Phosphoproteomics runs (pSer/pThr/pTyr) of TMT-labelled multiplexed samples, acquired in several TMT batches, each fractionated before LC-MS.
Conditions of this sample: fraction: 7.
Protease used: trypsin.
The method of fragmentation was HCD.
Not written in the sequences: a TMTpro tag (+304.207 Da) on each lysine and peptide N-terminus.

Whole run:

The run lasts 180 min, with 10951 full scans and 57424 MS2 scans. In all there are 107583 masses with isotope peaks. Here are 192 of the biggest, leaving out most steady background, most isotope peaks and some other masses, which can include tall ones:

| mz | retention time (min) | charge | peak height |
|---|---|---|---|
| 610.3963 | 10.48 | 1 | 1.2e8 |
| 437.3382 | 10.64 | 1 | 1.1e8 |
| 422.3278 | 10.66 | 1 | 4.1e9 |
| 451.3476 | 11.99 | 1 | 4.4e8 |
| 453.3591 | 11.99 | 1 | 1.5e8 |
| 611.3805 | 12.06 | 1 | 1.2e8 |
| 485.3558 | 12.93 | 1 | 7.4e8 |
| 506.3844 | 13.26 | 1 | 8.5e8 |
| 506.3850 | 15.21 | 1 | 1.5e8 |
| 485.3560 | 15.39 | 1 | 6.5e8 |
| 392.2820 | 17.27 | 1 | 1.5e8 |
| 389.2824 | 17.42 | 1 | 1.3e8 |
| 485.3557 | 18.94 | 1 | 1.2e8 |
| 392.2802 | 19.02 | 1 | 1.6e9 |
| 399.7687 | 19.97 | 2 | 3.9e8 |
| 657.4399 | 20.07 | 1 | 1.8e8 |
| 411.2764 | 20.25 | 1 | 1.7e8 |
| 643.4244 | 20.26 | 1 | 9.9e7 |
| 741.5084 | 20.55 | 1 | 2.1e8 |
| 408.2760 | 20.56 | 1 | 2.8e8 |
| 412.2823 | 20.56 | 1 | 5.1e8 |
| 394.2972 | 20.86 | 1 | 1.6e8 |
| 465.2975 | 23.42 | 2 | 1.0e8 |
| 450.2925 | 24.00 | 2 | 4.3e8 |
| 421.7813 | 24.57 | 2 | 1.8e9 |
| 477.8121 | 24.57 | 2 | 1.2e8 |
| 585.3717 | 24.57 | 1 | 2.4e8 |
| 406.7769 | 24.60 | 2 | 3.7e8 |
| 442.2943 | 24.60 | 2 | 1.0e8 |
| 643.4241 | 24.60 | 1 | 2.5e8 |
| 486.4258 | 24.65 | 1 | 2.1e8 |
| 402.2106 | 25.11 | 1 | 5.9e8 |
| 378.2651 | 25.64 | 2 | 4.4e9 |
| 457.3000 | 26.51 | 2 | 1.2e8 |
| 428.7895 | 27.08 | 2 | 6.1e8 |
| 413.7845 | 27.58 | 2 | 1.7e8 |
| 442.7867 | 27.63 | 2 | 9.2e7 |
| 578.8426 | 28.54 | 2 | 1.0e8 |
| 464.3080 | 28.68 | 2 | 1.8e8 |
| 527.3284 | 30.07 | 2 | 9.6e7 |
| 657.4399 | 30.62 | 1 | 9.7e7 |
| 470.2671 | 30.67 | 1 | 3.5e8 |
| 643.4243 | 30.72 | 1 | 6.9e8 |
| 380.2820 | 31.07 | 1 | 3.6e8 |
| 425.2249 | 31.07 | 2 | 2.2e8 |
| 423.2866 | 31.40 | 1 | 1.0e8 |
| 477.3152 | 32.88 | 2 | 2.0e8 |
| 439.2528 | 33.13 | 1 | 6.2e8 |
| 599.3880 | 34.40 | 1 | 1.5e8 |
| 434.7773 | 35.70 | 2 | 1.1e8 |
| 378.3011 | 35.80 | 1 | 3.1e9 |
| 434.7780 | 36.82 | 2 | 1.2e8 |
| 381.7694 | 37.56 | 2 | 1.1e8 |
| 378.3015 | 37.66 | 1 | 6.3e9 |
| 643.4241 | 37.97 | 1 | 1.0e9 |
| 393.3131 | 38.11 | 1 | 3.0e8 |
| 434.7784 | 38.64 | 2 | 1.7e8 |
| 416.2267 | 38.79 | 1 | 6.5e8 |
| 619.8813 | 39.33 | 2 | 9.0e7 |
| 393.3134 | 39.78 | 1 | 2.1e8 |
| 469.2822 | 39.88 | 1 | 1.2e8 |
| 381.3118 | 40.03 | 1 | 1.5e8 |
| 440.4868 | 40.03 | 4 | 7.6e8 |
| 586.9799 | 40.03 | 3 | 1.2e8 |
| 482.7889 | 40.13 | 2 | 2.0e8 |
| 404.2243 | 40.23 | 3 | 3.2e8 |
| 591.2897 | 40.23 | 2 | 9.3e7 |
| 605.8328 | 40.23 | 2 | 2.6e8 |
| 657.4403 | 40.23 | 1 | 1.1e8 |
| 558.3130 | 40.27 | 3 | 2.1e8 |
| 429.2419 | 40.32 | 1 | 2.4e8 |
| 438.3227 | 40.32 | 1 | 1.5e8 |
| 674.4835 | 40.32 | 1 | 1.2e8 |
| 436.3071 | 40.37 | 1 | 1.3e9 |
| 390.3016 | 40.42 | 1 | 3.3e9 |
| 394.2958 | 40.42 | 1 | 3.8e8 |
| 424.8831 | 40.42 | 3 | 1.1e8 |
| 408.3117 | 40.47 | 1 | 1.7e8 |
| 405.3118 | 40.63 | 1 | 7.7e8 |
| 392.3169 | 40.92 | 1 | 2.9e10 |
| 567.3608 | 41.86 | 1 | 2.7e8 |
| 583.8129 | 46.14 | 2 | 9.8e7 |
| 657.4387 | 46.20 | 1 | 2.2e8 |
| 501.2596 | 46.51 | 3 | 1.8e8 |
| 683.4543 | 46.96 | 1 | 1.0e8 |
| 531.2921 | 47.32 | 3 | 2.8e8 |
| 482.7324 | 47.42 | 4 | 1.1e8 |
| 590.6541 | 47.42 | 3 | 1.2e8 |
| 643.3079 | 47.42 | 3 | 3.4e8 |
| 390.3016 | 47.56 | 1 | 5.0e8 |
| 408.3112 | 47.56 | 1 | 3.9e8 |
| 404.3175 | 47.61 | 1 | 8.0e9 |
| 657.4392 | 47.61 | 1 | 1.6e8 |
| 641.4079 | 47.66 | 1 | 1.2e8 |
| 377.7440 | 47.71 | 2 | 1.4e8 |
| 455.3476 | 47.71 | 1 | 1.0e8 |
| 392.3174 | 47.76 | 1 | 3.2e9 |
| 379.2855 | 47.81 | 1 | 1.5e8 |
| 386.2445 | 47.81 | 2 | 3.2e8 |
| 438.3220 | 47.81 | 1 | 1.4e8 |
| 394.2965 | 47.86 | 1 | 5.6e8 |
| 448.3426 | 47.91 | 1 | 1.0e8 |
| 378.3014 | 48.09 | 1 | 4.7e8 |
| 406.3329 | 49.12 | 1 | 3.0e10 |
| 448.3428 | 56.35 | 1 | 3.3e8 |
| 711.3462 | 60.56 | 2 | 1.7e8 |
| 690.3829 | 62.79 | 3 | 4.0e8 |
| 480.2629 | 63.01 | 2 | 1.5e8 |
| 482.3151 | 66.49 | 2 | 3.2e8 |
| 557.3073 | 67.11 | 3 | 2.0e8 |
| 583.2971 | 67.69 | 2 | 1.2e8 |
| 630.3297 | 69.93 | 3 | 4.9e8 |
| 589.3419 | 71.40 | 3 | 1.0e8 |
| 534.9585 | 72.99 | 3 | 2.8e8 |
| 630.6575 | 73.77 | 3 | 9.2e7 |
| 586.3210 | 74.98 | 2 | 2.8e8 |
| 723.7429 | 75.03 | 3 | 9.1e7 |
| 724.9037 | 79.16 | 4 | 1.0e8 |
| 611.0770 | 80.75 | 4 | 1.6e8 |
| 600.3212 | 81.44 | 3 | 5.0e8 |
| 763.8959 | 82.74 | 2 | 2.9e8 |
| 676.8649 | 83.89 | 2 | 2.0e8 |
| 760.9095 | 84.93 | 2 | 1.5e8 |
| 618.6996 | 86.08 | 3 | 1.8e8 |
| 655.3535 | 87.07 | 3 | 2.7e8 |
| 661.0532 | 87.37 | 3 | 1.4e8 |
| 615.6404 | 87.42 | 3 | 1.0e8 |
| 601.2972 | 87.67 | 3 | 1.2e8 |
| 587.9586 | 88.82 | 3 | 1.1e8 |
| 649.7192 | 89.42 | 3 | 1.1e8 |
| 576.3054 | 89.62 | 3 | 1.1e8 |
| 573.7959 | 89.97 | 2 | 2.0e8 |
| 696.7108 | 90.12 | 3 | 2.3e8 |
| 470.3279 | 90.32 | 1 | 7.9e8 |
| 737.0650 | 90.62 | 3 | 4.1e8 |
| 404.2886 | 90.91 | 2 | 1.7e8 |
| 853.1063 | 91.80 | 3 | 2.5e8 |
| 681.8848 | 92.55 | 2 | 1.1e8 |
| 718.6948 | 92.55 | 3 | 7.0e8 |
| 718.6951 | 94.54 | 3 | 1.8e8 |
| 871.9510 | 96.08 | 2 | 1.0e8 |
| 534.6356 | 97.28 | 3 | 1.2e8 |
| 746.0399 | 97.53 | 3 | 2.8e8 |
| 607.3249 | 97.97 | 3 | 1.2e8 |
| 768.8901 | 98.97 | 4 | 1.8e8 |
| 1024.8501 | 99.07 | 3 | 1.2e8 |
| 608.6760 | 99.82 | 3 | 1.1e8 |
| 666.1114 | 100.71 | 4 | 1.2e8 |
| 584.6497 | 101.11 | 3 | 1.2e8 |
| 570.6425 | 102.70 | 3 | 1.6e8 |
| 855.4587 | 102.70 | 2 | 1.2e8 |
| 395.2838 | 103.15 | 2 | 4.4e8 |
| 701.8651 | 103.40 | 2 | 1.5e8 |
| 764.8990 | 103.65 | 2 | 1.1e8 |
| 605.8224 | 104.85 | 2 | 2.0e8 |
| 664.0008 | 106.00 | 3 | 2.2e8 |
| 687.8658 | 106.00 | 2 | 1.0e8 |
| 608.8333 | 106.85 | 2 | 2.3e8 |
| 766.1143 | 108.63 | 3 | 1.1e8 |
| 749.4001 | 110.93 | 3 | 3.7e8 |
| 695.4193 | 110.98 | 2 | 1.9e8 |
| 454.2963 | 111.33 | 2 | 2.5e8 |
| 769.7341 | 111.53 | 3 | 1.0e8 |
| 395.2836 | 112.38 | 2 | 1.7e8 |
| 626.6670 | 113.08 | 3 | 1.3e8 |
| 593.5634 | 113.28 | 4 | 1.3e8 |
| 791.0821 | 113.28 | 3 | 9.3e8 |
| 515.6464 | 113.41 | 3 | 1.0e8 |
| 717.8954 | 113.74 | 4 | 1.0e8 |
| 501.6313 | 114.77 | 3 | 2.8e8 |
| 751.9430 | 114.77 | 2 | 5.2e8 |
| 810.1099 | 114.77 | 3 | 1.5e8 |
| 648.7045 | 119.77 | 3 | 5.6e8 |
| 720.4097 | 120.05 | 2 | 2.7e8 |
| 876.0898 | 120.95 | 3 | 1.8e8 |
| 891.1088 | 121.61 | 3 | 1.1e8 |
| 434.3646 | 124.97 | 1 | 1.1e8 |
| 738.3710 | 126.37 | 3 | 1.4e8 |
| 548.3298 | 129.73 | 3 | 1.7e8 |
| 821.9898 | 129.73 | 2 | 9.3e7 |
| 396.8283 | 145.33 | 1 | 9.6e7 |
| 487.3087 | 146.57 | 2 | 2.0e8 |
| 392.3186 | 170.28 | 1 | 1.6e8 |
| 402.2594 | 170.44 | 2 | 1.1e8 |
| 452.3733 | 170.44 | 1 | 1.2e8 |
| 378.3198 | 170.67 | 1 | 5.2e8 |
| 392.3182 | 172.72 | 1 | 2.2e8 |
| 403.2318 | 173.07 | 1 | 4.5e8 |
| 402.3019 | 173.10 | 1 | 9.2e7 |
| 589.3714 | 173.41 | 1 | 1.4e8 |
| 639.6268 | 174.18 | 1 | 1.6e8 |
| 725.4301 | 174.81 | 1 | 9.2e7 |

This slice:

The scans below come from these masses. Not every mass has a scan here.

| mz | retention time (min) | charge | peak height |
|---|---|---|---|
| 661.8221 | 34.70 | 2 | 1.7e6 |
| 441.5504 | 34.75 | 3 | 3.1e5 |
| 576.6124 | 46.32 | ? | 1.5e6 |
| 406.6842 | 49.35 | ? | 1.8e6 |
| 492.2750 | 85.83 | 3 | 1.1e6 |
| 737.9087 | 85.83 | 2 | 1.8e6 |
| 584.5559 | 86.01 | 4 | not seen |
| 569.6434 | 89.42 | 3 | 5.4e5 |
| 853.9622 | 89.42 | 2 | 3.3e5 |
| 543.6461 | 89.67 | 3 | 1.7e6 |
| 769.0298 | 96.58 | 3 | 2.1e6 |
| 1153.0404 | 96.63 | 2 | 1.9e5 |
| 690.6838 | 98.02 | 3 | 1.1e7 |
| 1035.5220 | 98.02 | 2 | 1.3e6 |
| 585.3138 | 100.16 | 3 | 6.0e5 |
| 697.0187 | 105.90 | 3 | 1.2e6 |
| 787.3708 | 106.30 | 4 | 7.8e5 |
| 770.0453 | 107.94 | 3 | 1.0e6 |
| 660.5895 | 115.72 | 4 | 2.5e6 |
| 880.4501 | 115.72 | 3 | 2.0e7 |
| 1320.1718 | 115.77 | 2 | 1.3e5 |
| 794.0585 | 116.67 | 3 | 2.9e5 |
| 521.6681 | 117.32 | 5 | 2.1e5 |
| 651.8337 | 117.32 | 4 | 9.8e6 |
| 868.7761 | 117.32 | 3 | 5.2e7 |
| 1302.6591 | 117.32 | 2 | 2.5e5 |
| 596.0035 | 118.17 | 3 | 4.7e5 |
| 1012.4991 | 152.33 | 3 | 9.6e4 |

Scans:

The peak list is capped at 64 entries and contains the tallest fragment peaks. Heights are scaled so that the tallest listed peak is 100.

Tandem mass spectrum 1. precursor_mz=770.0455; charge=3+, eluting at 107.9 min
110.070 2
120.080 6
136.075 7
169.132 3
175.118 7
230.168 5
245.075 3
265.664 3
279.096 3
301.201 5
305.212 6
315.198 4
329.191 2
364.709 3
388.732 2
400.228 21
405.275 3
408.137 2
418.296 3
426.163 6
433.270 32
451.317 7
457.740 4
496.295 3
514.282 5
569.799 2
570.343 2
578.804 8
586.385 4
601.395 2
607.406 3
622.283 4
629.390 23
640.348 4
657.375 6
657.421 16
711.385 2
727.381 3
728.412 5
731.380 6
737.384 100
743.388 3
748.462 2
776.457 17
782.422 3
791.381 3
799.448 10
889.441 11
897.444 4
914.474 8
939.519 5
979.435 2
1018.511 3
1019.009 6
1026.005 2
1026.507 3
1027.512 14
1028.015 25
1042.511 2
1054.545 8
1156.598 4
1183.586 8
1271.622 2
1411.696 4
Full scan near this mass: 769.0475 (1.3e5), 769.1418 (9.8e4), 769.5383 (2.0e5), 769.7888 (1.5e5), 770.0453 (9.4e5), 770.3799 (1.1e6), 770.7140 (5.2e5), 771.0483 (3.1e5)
Assignments: 175.118 is y1; 433.270 is b1; 629.390 is b3; 776.457 is b4; 939.519 is b5; 1054.545 is b6; 1183.586 is b7; 1411.696 is b9; 570.343 is y5-H3PO4; 657.375 is y6-H3PO4; 329.191 is y6-H3PO4 2+; 728.412 is y7-H3PO4; 364.709 is y7-H3PO4 2+; 799.448 is y8-H3PO4; 400.228 is y8-H3PO4 2+; 914.474 is y9-H3PO4; 457.740 is y9-H3PO4 2+; 514.282 is y10-H3PO4 2+; 1156.598 is y11-H3PO4; 578.804 is y11-H3PO4 2+; 1271.622 is y12-H3PO4; 791.381 is y14-H3PO4 2+; 889.441 is y16-H3PO4 2+; 1018.511 is b16-H3PO4 2+; 405.275 is a1; 601.395 is a3; 748.462 is a4; 737.384 is p-H3PO4 3+; 245.075 is int(DE); 279.096 is int(YD); 408.137 is int(YDE); 426.163 is int(FYD); 622.283 is int(PVFYD); 120.080 is imm(F); 136.075 is imm(Y); 305.212 is tag ion; 1019.009 is b16-H3PO4 2+ isotope
Putative peptide: QPVFYDELDAASGS[Phospho]LRR
Confidence: 0.70
Also possible: QPVFYDELDAAS[Phospho]GSLRR (prob. 0.25)

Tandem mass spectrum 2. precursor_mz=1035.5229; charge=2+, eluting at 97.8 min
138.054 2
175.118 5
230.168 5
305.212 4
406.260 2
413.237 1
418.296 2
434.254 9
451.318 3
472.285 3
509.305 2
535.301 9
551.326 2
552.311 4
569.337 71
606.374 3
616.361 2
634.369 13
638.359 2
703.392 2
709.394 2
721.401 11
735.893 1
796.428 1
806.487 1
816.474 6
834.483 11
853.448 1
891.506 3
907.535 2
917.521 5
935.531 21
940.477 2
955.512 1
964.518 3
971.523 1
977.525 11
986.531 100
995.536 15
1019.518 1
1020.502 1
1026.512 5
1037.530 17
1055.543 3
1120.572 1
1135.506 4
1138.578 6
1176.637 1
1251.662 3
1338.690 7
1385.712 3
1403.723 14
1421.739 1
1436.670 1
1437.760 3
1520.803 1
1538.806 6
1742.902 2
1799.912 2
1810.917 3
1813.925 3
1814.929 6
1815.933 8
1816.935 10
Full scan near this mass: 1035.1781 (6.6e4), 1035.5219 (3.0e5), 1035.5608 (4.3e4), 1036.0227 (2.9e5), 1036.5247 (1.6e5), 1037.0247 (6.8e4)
Assignments: 175.118 is y1; 472.285 is y4; 569.337 is y5; 1135.506 is y11; 1436.670 is y14; 434.254 is b1; 535.301 is b2; 634.369 is b3; 721.401 is b4; 834.483 is b5; 935.531 is b6; 1176.637 is b9; 551.326 is y5-H2O; 552.311 is y5-NH3; 638.359 is y6-H3PO4; 709.394 is y7-H3PO4; 796.428 is y8-H3PO4; 853.448 is y9-H3PO4; 940.477 is y10-H3PO4; 1037.530 is y11-H3PO4; 1138.578 is y12-H3PO4; 1251.662 is y13-H3PO4; 1338.690 is y14-H3PO4; 1437.760 is y15-H3PO4; 1538.806 is y16-H3PO4; 616.361 is b3-H2O; 703.392 is b4-H2O; 816.474 is b5-H2O; 917.521 is b6-H2O; 1403.723 is b12-H3PO4; 406.260 is a1; 606.374 is a3; 806.487 is a5; 907.535 is a6; 986.531 is p-H3PO4 2+; 1026.512 is p-H2O 2+; 305.212 is tag ion
Putative peptide: ETVSLTPSGSAS[Phospho]PPSLR
Confidence: 0.98

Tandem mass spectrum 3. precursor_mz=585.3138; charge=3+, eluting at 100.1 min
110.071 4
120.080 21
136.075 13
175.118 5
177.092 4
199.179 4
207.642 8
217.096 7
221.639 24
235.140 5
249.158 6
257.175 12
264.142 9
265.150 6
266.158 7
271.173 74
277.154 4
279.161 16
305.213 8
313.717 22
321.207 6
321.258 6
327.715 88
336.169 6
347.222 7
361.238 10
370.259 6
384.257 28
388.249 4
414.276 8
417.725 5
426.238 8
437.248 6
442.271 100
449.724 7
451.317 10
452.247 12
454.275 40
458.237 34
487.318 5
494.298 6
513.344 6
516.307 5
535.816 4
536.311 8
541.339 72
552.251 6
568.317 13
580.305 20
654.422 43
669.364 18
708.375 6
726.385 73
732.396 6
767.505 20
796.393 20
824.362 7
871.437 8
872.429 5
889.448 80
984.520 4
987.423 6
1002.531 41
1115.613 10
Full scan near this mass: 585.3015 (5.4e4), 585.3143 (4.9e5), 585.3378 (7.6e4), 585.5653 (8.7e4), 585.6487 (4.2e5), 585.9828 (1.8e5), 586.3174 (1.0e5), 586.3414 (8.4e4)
Assignments: 175.118 is y1; 552.251 is y4; 824.362 is y7; 987.423 is y8; 442.271 is b1; 221.639 is b1 2+; 541.339 is b2; 271.173 is b2 2+; 654.422 is b3; 327.715 is b3 2+; 767.505 is b4; 384.257 is b4 2+; 494.298 is b6 2+; 454.275 is y4-H3PO4; 568.317 is y5-H3PO4; 669.364 is y6-H3PO4; 726.385 is y7-H3PO4; 889.448 is y8-H3PO4; 1002.531 is y9-H3PO4; 1115.613 is y10-H3PO4; 535.816 is b7-H2O 2+; 414.276 is a1; 513.344 is a2; 249.158 is int(LY-CO); 277.154 is int(LY); 110.071 is imm(H); 136.075 is imm(Y); 305.213 is tag ion
Putative peptide: HVLLYGTNPLS[Phospho]R
Confidence: 0.98

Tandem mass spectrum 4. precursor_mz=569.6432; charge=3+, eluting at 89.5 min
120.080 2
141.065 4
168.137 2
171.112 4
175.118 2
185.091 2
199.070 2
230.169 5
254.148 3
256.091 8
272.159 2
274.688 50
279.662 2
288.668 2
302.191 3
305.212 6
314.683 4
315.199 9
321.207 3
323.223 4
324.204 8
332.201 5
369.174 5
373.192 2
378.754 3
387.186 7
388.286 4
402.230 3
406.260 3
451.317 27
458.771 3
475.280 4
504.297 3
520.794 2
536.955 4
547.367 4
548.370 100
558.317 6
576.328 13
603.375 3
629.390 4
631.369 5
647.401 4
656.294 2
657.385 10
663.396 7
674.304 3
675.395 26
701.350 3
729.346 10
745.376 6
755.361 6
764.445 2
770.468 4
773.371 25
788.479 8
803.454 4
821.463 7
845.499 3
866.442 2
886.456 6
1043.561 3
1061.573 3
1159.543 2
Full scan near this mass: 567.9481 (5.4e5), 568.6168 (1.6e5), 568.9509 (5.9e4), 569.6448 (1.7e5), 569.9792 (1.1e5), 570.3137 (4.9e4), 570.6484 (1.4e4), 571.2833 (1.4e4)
Assignments: 451.317 is y1; 548.370 is y2; 274.688 is y2 2+; 663.396 is y3; 332.201 is y3 2+; 764.445 is y4; 821.463 is y5; 406.260 is b1; 674.304 is b3; 773.371 is b4; 886.456 is b5; 1159.543 is b8; 803.454 is y5-H2O; 402.230 is y5-H2O 2+; 458.771 is y6-H2O 2+; 475.280 is b2-H3PO4; 576.328 is b3-H3PO4; 656.294 is b3-H2O; 675.395 is b4-H3PO4; 755.361 is b4-H2O; 788.479 is b5-H3PO4; 845.499 is b6-H3PO4; 1061.573 is b8-H3PO4; 745.376 is a4; 171.112 is int(LG); 254.148 is int(LGT-H2O); 272.159 is int(LGT); 387.186 is int(LGTD); 305.212 is tag ion
Putative peptide: TS[Phospho]TVLGTDPK
Confidence: 0.95

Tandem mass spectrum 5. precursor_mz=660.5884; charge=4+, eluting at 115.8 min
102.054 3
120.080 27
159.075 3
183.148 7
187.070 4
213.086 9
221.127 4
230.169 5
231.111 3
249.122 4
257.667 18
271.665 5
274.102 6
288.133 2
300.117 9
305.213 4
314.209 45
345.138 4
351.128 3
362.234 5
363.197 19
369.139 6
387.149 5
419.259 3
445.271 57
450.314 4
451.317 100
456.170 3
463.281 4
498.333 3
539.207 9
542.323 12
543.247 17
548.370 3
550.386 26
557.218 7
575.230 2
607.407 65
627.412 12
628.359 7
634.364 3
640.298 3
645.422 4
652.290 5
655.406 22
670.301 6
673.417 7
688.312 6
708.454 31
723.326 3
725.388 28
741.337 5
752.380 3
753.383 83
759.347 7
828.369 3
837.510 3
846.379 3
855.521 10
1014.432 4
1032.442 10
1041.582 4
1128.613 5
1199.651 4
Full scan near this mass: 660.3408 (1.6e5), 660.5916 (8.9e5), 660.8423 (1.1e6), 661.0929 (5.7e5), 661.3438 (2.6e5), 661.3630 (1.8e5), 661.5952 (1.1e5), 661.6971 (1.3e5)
Assignments: 451.317 is y1; 550.386 is y2; 607.407 is y3; 708.454 is y4; 855.521 is y5; 1041.582 is y7; 1128.613 is y8; 1199.651 is y9; 362.234 is b1; 543.247 is b2; 640.298 is b3; 753.383 is b4; 837.510 is y5-H2O; 419.259 is y5-H2O 2+; 445.271 is b2-H3PO4; 542.323 is b3-H3PO4; 655.406 is b4-H3PO4; 725.388 is a4; 159.075 is int(AS); 187.070 is int(GE); 213.086 is int(PD); 221.127 is int(FT-CO); 231.111 is int(FT-H2O); 249.122 is int(FT); 274.102 is int(SGE); 300.117 is int(PDS); 345.138 is int(ASGE); 387.149 is int(PDSS); 575.230 is int(PDSSST); 102.054 is imm(E); 120.080 is imm(F); 305.213 is tag ion
Putative peptide: GT[Phospho]PIPDSSSTLASGEFTGVK
Confidence: 0.99

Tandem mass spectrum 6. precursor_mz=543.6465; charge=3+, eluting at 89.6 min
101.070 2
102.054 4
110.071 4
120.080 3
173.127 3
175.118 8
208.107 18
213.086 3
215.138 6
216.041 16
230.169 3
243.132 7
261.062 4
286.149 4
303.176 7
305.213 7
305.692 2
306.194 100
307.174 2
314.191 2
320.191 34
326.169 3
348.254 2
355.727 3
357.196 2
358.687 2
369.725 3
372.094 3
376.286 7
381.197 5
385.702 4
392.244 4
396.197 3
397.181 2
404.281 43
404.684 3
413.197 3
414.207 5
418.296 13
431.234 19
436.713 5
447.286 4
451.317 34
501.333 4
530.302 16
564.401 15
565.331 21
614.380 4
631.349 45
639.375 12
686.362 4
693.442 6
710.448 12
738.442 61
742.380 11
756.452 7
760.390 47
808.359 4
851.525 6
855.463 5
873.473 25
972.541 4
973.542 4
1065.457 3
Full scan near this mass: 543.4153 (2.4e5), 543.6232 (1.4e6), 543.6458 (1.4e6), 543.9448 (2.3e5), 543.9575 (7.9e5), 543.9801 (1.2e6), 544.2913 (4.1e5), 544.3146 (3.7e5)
Assignments: 175.118 is y1; 303.176 is y2; 431.234 is y3; 530.302 is y4; 631.349 is y5; 760.390 is y6; 873.473 is y7; 972.541 is y8; 404.281 is b1; 756.452 is b5; 286.149 is y2-NH3; 414.207 is y3-NH3; 307.174 is y5-H2O 2+; 742.380 is y6-H2O; 855.463 is y7-H2O; 639.375 is b4-H2O; 738.442 is b5-H2O; 851.525 is b6-H2O; 376.286 is a1; 215.138 is int(LE-CO); 243.132 is int(LE); 101.070 is imm(Q); 102.054 is imm(E); 305.213 is tag ion; 973.542 is y8 isotope
Putative peptide: VS[Dehydrated]SPVLETVQQR
Confidence: 0.45
Also possible: VSS[Dehydrated]PVLETVQQR (prob. 0.45)

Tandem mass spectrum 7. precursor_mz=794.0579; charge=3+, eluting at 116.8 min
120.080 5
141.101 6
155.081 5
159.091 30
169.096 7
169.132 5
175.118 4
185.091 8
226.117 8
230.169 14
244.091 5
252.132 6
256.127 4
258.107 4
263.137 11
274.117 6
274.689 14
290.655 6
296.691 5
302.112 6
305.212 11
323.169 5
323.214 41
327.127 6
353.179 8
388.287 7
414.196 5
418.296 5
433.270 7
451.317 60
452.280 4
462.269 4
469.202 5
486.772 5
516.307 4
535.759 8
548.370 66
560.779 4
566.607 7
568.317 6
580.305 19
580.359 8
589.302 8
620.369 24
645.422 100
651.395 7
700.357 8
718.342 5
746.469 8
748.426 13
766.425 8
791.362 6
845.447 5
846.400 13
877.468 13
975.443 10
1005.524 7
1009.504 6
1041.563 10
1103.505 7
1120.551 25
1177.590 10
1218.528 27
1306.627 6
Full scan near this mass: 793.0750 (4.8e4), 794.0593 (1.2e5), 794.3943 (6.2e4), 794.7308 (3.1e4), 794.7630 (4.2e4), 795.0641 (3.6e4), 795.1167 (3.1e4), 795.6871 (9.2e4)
Assignments: 451.317 is y1; 548.370 is y2; 274.689 is y2 2+; 645.422 is y3; 323.214 is y3 2+; 746.469 is y4; 452.280 is b1; 718.342 is b3; 846.400 is b4; 975.443 is b5; 1103.505 is b6; 1218.528 is b7; 620.369 is b3-H3PO4; 748.426 is b4-H3PO4; 877.468 is b5-H3PO4; 1005.524 is b6-H3PO4; 1120.551 is b7-H3PO4; 1306.627 is b8-H3PO4; 244.091 is int(QD); 258.107 is int(QE); 274.117 is int(DW-CO); 302.112 is int(DW); 120.080 is imm(F); 159.091 is imm(W); 305.212 is tag ion
Putative peptide: FS[Phospho]VQEQDWETTPPK
Confidence: 0.98

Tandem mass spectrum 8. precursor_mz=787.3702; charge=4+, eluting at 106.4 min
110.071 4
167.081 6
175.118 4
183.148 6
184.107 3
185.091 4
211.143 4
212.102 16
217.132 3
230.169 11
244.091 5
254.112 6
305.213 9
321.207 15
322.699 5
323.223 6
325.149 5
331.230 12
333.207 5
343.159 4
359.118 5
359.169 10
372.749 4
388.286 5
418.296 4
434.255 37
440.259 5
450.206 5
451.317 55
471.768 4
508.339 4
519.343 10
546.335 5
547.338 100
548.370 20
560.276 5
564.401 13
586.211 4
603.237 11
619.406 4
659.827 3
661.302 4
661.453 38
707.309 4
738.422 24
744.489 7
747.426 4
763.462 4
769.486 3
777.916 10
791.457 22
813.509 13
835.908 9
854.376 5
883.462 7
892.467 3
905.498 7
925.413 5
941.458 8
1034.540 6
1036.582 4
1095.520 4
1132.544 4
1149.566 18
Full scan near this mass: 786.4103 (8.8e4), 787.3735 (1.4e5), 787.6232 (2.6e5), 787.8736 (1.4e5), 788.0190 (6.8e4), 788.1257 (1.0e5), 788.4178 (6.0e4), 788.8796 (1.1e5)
Assignments: 451.317 is y1; 564.401 is y2; 661.453 is y3; 331.230 is y3 2+; 434.255 is b1; 547.338 is b2; 791.457 is b4; 905.498 is b5; 1034.540 is b6; 1149.566 is b7; 744.489 is y4-H3PO4; 372.749 is y4-H3PO4 2+; 1132.544 is b7-NH3; 519.343 is a2; 763.462 is a4; 167.081 is int(PS-H2O); 183.148 is int(IP-CO); 184.107 is int(PN-CO); 185.091 is int(PS); 211.143 is int(IP); 212.102 is int(PN); 244.091 is int(NE); 359.118 is int(NED); 359.169 is int(PFN); 450.206 is int(PNTH); 603.237 is int(PFNED); 661.302 is int(PNPNTH); 110.071 is imm(H); 305.213 is tag ion
Putative peptide: EIPFNEDPNPNTHSS[Phospho]GPST[Phospho]PLK
Confidence: 0.30
Also possible: EIPFNEDPNPNTHS[Phospho]SGPST[Phospho]PLK (prob. 0.25); EIPFNEDPNPNTHSSGPS[Phospho]T[Phospho]PLK (prob. 0.20); EIPFNEDPNPNT[Phospho]HSSGPST[Phospho]PLK (prob. 0.10)

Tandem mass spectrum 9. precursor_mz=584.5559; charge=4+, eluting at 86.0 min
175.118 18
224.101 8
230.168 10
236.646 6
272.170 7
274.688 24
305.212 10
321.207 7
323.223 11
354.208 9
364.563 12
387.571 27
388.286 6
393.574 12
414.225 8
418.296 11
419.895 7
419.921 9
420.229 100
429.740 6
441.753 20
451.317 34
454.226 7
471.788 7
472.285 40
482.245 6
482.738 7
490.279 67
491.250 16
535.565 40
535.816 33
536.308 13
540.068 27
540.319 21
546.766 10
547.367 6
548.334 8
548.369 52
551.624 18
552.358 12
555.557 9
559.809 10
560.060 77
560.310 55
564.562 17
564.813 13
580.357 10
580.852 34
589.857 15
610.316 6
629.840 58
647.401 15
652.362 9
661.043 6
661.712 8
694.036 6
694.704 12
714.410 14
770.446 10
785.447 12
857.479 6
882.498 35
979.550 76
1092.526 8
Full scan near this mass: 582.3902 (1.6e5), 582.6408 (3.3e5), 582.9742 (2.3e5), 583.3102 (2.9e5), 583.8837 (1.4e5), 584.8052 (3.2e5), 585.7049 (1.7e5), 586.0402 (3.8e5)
Assignments: 175.118 is y1; 472.285 is y4; 236.646 is y4 2+; 714.410 is y6; 785.447 is y7; 882.498 is y8; 441.753 is y8 2+; 979.550 is y9; 490.279 is y9 2+; 354.208 is b3 3+; 629.840 is b5-H3PO4 2+; 560.060 is p-H3PO4 4+; 305.212 is tag ion; 560.310 is p-H3PO4 4+ isotope
Putative peptide: KRS[Phospho]ES[Phospho]PPAELPSLR
Confidence: 0.95

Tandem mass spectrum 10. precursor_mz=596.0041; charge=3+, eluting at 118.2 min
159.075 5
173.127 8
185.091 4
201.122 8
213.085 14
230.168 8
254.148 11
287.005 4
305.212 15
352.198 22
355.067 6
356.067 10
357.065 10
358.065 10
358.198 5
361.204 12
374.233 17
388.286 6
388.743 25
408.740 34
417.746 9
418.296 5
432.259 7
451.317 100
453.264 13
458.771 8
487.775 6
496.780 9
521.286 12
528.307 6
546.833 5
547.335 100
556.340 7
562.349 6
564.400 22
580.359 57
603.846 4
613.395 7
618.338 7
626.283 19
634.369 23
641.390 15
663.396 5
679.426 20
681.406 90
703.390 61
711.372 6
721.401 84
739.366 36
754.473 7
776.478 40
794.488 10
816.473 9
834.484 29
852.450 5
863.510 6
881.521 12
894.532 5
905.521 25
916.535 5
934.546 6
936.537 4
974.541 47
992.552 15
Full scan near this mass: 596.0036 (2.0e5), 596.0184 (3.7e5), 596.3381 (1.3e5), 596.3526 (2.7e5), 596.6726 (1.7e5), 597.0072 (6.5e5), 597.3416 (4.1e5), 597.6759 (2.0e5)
Assignments: 451.317 is y1; 564.400 is y2; 679.426 is y3; 776.478 is y4; 388.743 is y4 2+; 934.546 is y6; 626.283 is b3; 739.366 is b4; 852.450 is b5; 916.535 is y6-H2O; 458.771 is y6-H2O 2+; 528.307 is b3-H3PO4; 641.390 is b4-H3PO4; 754.473 is b5-H3PO4; 711.372 is a4; 305.212 is tag ion
Putative peptide: S[Phospho]PGLLGTPDLK
Confidence: 0.98

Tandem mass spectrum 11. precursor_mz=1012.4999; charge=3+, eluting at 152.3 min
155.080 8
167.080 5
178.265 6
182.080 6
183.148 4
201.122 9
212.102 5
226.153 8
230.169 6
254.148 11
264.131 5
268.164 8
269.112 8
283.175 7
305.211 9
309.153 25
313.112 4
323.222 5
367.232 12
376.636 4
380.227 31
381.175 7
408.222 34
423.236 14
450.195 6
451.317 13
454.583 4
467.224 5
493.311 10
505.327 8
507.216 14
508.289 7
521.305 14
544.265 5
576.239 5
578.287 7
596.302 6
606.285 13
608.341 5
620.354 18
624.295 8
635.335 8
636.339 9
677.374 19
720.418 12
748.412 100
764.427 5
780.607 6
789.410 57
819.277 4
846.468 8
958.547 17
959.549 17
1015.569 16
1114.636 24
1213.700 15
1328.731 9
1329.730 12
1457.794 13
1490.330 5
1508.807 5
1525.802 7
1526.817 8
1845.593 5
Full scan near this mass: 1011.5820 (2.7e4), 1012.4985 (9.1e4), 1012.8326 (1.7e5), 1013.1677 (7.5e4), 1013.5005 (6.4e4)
Assignments: 182.080 is y1; 269.112 is y2; 635.335 is y6; 789.410 is y8; 505.327 is b2; 620.354 is b3; 677.374 is b4; 748.412 is b5; 958.547 is b7; 1015.569 is b8; 1114.636 is b9; 1213.700 is b10; 1328.731 is b11; 1525.802 is b13-H3PO4; 720.418 is a5; 155.080 is int(PG); 201.122 is int(IS); 212.102 is int(GPG); 254.148 is int(VPG); 268.164 is int(PIG); 309.153 is int(PGPG); 367.232 is int(PIGV); 381.175 is int(PPGE); 408.222 is int(PGPGV); 521.305 is int(PGPGVI); 305.211 is tag ion; 959.549 is b7 isotope; 1329.730 is b11 isotope; 1526.817 is b13-H3PO4 isotope
Putative peptide: SLDGAPIGVVDQS[Phospho]PPGEGSVPGPGVISY
Confidence: 0.85
Also possible: SLDGAPIGVVDQSPPGEGS[Phospho]VPGPGVISY (prob. 0.15)

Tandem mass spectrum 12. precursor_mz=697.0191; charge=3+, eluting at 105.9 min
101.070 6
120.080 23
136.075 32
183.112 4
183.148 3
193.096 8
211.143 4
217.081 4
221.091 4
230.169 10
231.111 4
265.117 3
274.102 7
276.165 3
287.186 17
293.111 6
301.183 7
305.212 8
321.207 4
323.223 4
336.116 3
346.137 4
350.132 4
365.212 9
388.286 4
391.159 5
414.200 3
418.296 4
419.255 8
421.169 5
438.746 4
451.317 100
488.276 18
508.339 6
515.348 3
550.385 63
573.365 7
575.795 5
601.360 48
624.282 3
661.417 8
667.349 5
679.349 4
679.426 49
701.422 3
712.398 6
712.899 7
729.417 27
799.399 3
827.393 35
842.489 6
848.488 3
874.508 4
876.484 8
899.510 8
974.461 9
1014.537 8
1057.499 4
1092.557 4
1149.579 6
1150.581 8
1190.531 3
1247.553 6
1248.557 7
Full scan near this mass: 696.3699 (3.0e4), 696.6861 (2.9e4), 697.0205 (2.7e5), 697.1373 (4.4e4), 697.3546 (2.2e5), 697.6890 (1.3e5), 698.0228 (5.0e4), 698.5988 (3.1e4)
Assignments: 451.317 is y1; 550.385 is y2; 679.426 is y3; 842.489 is y4; 899.510 is y5; 1014.537 is y6; 419.255 is b1; 827.393 is b4; 974.461 is b5; 1190.531 is b7; 1247.553 is b8; 661.417 is y3-H2O; 488.276 is b2-H3PO4; 601.360 is b3-H3PO4; 729.417 is b4-H3PO4; 876.484 is b5-H3PO4; 1057.499 is b6-H2O; 1092.557 is b7-H3PO4; 1149.579 is b8-H3PO4; 799.399 is a4; 193.096 is int(GY-CO); 217.081 is int(TD); 221.091 is int(GY); 265.117 is int(YE-CO); 274.102 is int(TDG); 293.111 is int(YE); 336.116 is int(DGY); 350.132 is int(GYE); 421.169 is int(FTDG); 101.070 is imm(Q); 120.080 is imm(F); 136.075 is imm(Y); 305.212 is tag ion; 1150.581 is b8-H3PO4 isotope; 1248.557 is b8 isotope
Putative peptide: NS[Phospho]IQFTDGYEVK
Confidence: 0.99

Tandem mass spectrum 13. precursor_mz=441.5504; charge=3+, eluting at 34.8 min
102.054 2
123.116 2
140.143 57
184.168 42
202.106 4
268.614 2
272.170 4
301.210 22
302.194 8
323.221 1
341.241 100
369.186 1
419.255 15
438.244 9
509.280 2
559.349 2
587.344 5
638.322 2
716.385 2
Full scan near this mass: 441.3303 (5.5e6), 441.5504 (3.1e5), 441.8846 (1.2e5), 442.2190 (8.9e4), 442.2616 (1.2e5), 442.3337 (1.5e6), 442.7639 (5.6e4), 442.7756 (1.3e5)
Assignments: 272.170 is y2; 268.614 is y4 2+; 419.255 is b2; 587.344 is b4; 716.385 is b5; 438.244 is y4-H3PO4; 509.280 is y5-H3PO4; 638.322 is y6-H3PO4; 559.349 is a4; 102.054 is imm(E)
Putative peptide: GGPAEAPS[Phospho]PR
Confidence: 0.85

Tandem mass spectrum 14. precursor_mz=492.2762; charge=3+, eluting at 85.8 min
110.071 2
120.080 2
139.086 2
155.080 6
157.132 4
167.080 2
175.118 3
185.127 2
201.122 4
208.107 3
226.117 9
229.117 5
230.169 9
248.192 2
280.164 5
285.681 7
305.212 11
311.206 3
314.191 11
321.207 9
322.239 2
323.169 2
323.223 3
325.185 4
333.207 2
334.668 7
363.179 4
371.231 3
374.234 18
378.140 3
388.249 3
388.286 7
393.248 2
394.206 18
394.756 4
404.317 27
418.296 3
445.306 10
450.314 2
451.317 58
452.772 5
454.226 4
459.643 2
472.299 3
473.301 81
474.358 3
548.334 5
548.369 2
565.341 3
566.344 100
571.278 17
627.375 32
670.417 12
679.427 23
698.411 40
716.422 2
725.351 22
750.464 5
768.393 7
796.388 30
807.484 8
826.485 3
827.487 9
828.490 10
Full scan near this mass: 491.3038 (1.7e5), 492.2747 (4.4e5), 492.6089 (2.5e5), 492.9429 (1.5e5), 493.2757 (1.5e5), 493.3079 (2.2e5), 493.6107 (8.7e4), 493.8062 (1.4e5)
Assignments: 451.317 is y1; 566.344 is y2; 679.427 is y3; 750.464 is y4; 807.484 is y5; 452.772 is y6 2+; 571.278 is b2; 725.351 is b4; 796.388 is b5; 548.334 is y2-H2O; 473.301 is b2-H3PO4; 627.375 is b4-H3PO4; 698.411 is b5-H3PO4; 768.393 is a5; 155.080 is int(PG); 157.132 is int(AL-CO); 185.127 is int(AL); 201.122 is int(LD-CO); 226.117 is int(PGA); 229.117 is int(LD); 325.185 is int(VPGA); 454.226 is int(PGALD); 305.212 is tag ion
Putative peptide: S[Phospho]VPGALDK
Confidence: 0.99

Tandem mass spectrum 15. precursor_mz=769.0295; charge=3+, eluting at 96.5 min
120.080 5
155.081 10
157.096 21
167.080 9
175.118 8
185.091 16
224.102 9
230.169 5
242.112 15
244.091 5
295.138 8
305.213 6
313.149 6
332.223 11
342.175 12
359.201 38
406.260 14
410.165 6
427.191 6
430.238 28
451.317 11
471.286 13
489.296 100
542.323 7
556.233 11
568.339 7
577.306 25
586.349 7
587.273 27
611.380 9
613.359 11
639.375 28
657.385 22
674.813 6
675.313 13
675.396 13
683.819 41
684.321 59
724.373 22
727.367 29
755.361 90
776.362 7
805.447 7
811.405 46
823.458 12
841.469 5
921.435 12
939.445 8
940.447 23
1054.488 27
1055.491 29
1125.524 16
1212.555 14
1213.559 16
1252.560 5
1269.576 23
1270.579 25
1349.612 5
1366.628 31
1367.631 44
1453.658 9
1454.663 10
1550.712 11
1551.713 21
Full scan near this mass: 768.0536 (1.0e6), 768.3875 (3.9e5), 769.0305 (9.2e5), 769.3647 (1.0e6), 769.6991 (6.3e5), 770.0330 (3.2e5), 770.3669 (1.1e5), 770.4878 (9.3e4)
Assignments: 175.118 is y1; 359.201 is y3; 430.238 is y4; 577.306 is y5; 724.373 is y6; 811.405 is y7; 940.447 is y8; 1054.488 is y9; 1125.524 is y10; 1212.555 is y11; 1269.576 is y12; 1366.628 is y13; 683.819 is y13 2+; 1453.658 is y14; 1550.712 is y15; 406.260 is b1; 587.273 is b2; 684.321 is b3; 755.361 is b4; 939.445 is b6; 342.175 is y3-NH3; 1252.560 is y12-NH3; 1349.612 is y13-NH3; 674.813 is y13-H2O 2+; 489.296 is b2-H3PO4; 586.349 is b3-H3PO4; 657.385 is b4-H3PO4; 841.469 is b6-H3PO4; 921.435 is b6-H2O; 727.367 is a4; 155.081 is int(PG); 157.096 is int(PS-CO); 167.080 is int(PS-H2O); 185.091 is int(PS); 224.102 is int(SPG-H2O); 242.112 is int(SPG); 244.091 is int(NE); 313.149 is int(PGSA); 427.191 is int(PGSAN); 556.233 is int(PGSANE); 120.080 is imm(F); 305.213 is tag ion; 1055.491 is y9 isotope; 1213.559 is y11 isotope; 1270.579 is y12 isotope; 1367.631 is y13 isotope; 1454.663 is y14 isotope
Putative peptide: TT[Phospho]PAPSPGSANESFFAPSR
Confidence: 0.98

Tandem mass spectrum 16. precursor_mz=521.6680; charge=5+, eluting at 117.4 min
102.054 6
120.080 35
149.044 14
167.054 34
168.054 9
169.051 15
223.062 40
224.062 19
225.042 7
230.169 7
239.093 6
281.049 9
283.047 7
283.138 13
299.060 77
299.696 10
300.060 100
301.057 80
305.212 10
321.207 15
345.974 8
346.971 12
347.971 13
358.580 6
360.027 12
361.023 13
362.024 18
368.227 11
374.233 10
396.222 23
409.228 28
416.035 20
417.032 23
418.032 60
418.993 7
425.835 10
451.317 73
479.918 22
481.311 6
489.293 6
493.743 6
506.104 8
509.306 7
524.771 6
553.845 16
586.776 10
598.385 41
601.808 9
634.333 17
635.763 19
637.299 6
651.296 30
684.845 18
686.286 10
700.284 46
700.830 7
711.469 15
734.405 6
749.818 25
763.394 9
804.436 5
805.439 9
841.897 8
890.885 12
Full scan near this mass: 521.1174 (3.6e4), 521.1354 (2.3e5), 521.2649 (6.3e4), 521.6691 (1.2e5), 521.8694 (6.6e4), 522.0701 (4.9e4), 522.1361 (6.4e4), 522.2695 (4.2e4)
Assignments: 451.317 is y1; 598.385 is y2; 299.696 is y2 2+; 711.469 is y3; 553.845 is y8 2+; 635.763 is b8 2+; 700.284 is b9 2+; 749.818 is b10 2+; 890.885 is b14 2+; 493.743 is b6-H3PO4 2+; 586.776 is b8-H3PO4 2+; 651.296 is b9-H3PO4 2+; 700.830 is b10-H3PO4 2+; 841.897 is b14-H3PO4 2+; 283.138 is int(PAGG); 396.222 is int(PAGGI); 509.306 is int(PAGGIL); 102.054 is imm(E); 120.080 is imm(F); 305.212 is tag ion
Putative peptide: S[Phospho]PDREDGEEVPAGGILFK
Confidence: 0.85

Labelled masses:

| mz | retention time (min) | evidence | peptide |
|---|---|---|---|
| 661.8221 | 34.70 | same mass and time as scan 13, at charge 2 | GGPAEAPS[Phospho]PR |
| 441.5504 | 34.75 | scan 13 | GGPAEAPS[Phospho]PR |
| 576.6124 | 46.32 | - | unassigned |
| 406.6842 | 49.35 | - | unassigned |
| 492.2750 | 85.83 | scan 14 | S[Phospho]VPGALDK |
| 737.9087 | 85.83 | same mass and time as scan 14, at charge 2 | S[Phospho]VPGALDK |
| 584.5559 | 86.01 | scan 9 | KRS[Phospho]ES[Phospho]PPAELPSLR |
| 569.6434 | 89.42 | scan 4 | TS[Phospho]TVLGTDPK |
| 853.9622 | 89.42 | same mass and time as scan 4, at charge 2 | TS[Phospho]TVLGTDPK |
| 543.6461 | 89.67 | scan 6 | VS[Dehydrated]SPVLETVQQR (site uncertain) |
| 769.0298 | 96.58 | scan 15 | TT[Phospho]PAPSPGSANESFFAPSR |
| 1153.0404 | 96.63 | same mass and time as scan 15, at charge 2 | TT[Phospho]PAPSPGSANESFFAPSR |
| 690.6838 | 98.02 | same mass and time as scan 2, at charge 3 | ETVSLTPSGSAS[Phospho]PPSLR |
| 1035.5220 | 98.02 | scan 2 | ETVSLTPSGSAS[Phospho]PPSLR |
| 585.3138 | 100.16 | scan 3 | HVLLYGTNPLS[Phospho]R |
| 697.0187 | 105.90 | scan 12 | NS[Phospho]IQFTDGYEVK |
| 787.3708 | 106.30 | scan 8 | EIPFNEDPNPNTHSS[Phospho]GPST[Phospho]PLK (site uncertain) |
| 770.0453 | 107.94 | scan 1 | QPVFYDELDAASGS[Phospho]LRR (site uncertain) |
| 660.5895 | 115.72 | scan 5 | GT[Phospho]PIPDSSSTLASGEFTGVK |
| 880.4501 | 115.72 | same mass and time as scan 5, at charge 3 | GT[Phospho]PIPDSSSTLASGEFTGVK |
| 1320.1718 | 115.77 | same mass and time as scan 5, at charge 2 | GT[Phospho]PIPDSSSTLASGEFTGVK |
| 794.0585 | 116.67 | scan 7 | FS[Phospho]VQEQDWETTPPK |
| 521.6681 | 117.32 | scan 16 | S[Phospho]PDREDGEEVPAGGILFK |
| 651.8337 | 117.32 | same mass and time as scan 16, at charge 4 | S[Phospho]PDREDGEEVPAGGILFK |
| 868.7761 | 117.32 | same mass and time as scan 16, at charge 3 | S[Phospho]PDREDGEEVPAGGILFK |
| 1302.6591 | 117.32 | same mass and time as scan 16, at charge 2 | S[Phospho]PDREDGEEVPAGGILFK |
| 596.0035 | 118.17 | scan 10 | S[Phospho]PGLLGTPDLK |
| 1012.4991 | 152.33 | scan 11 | SLDGAPIGVVDQS[Phospho]PPGEGSVPGPGVISY (site uncertain) |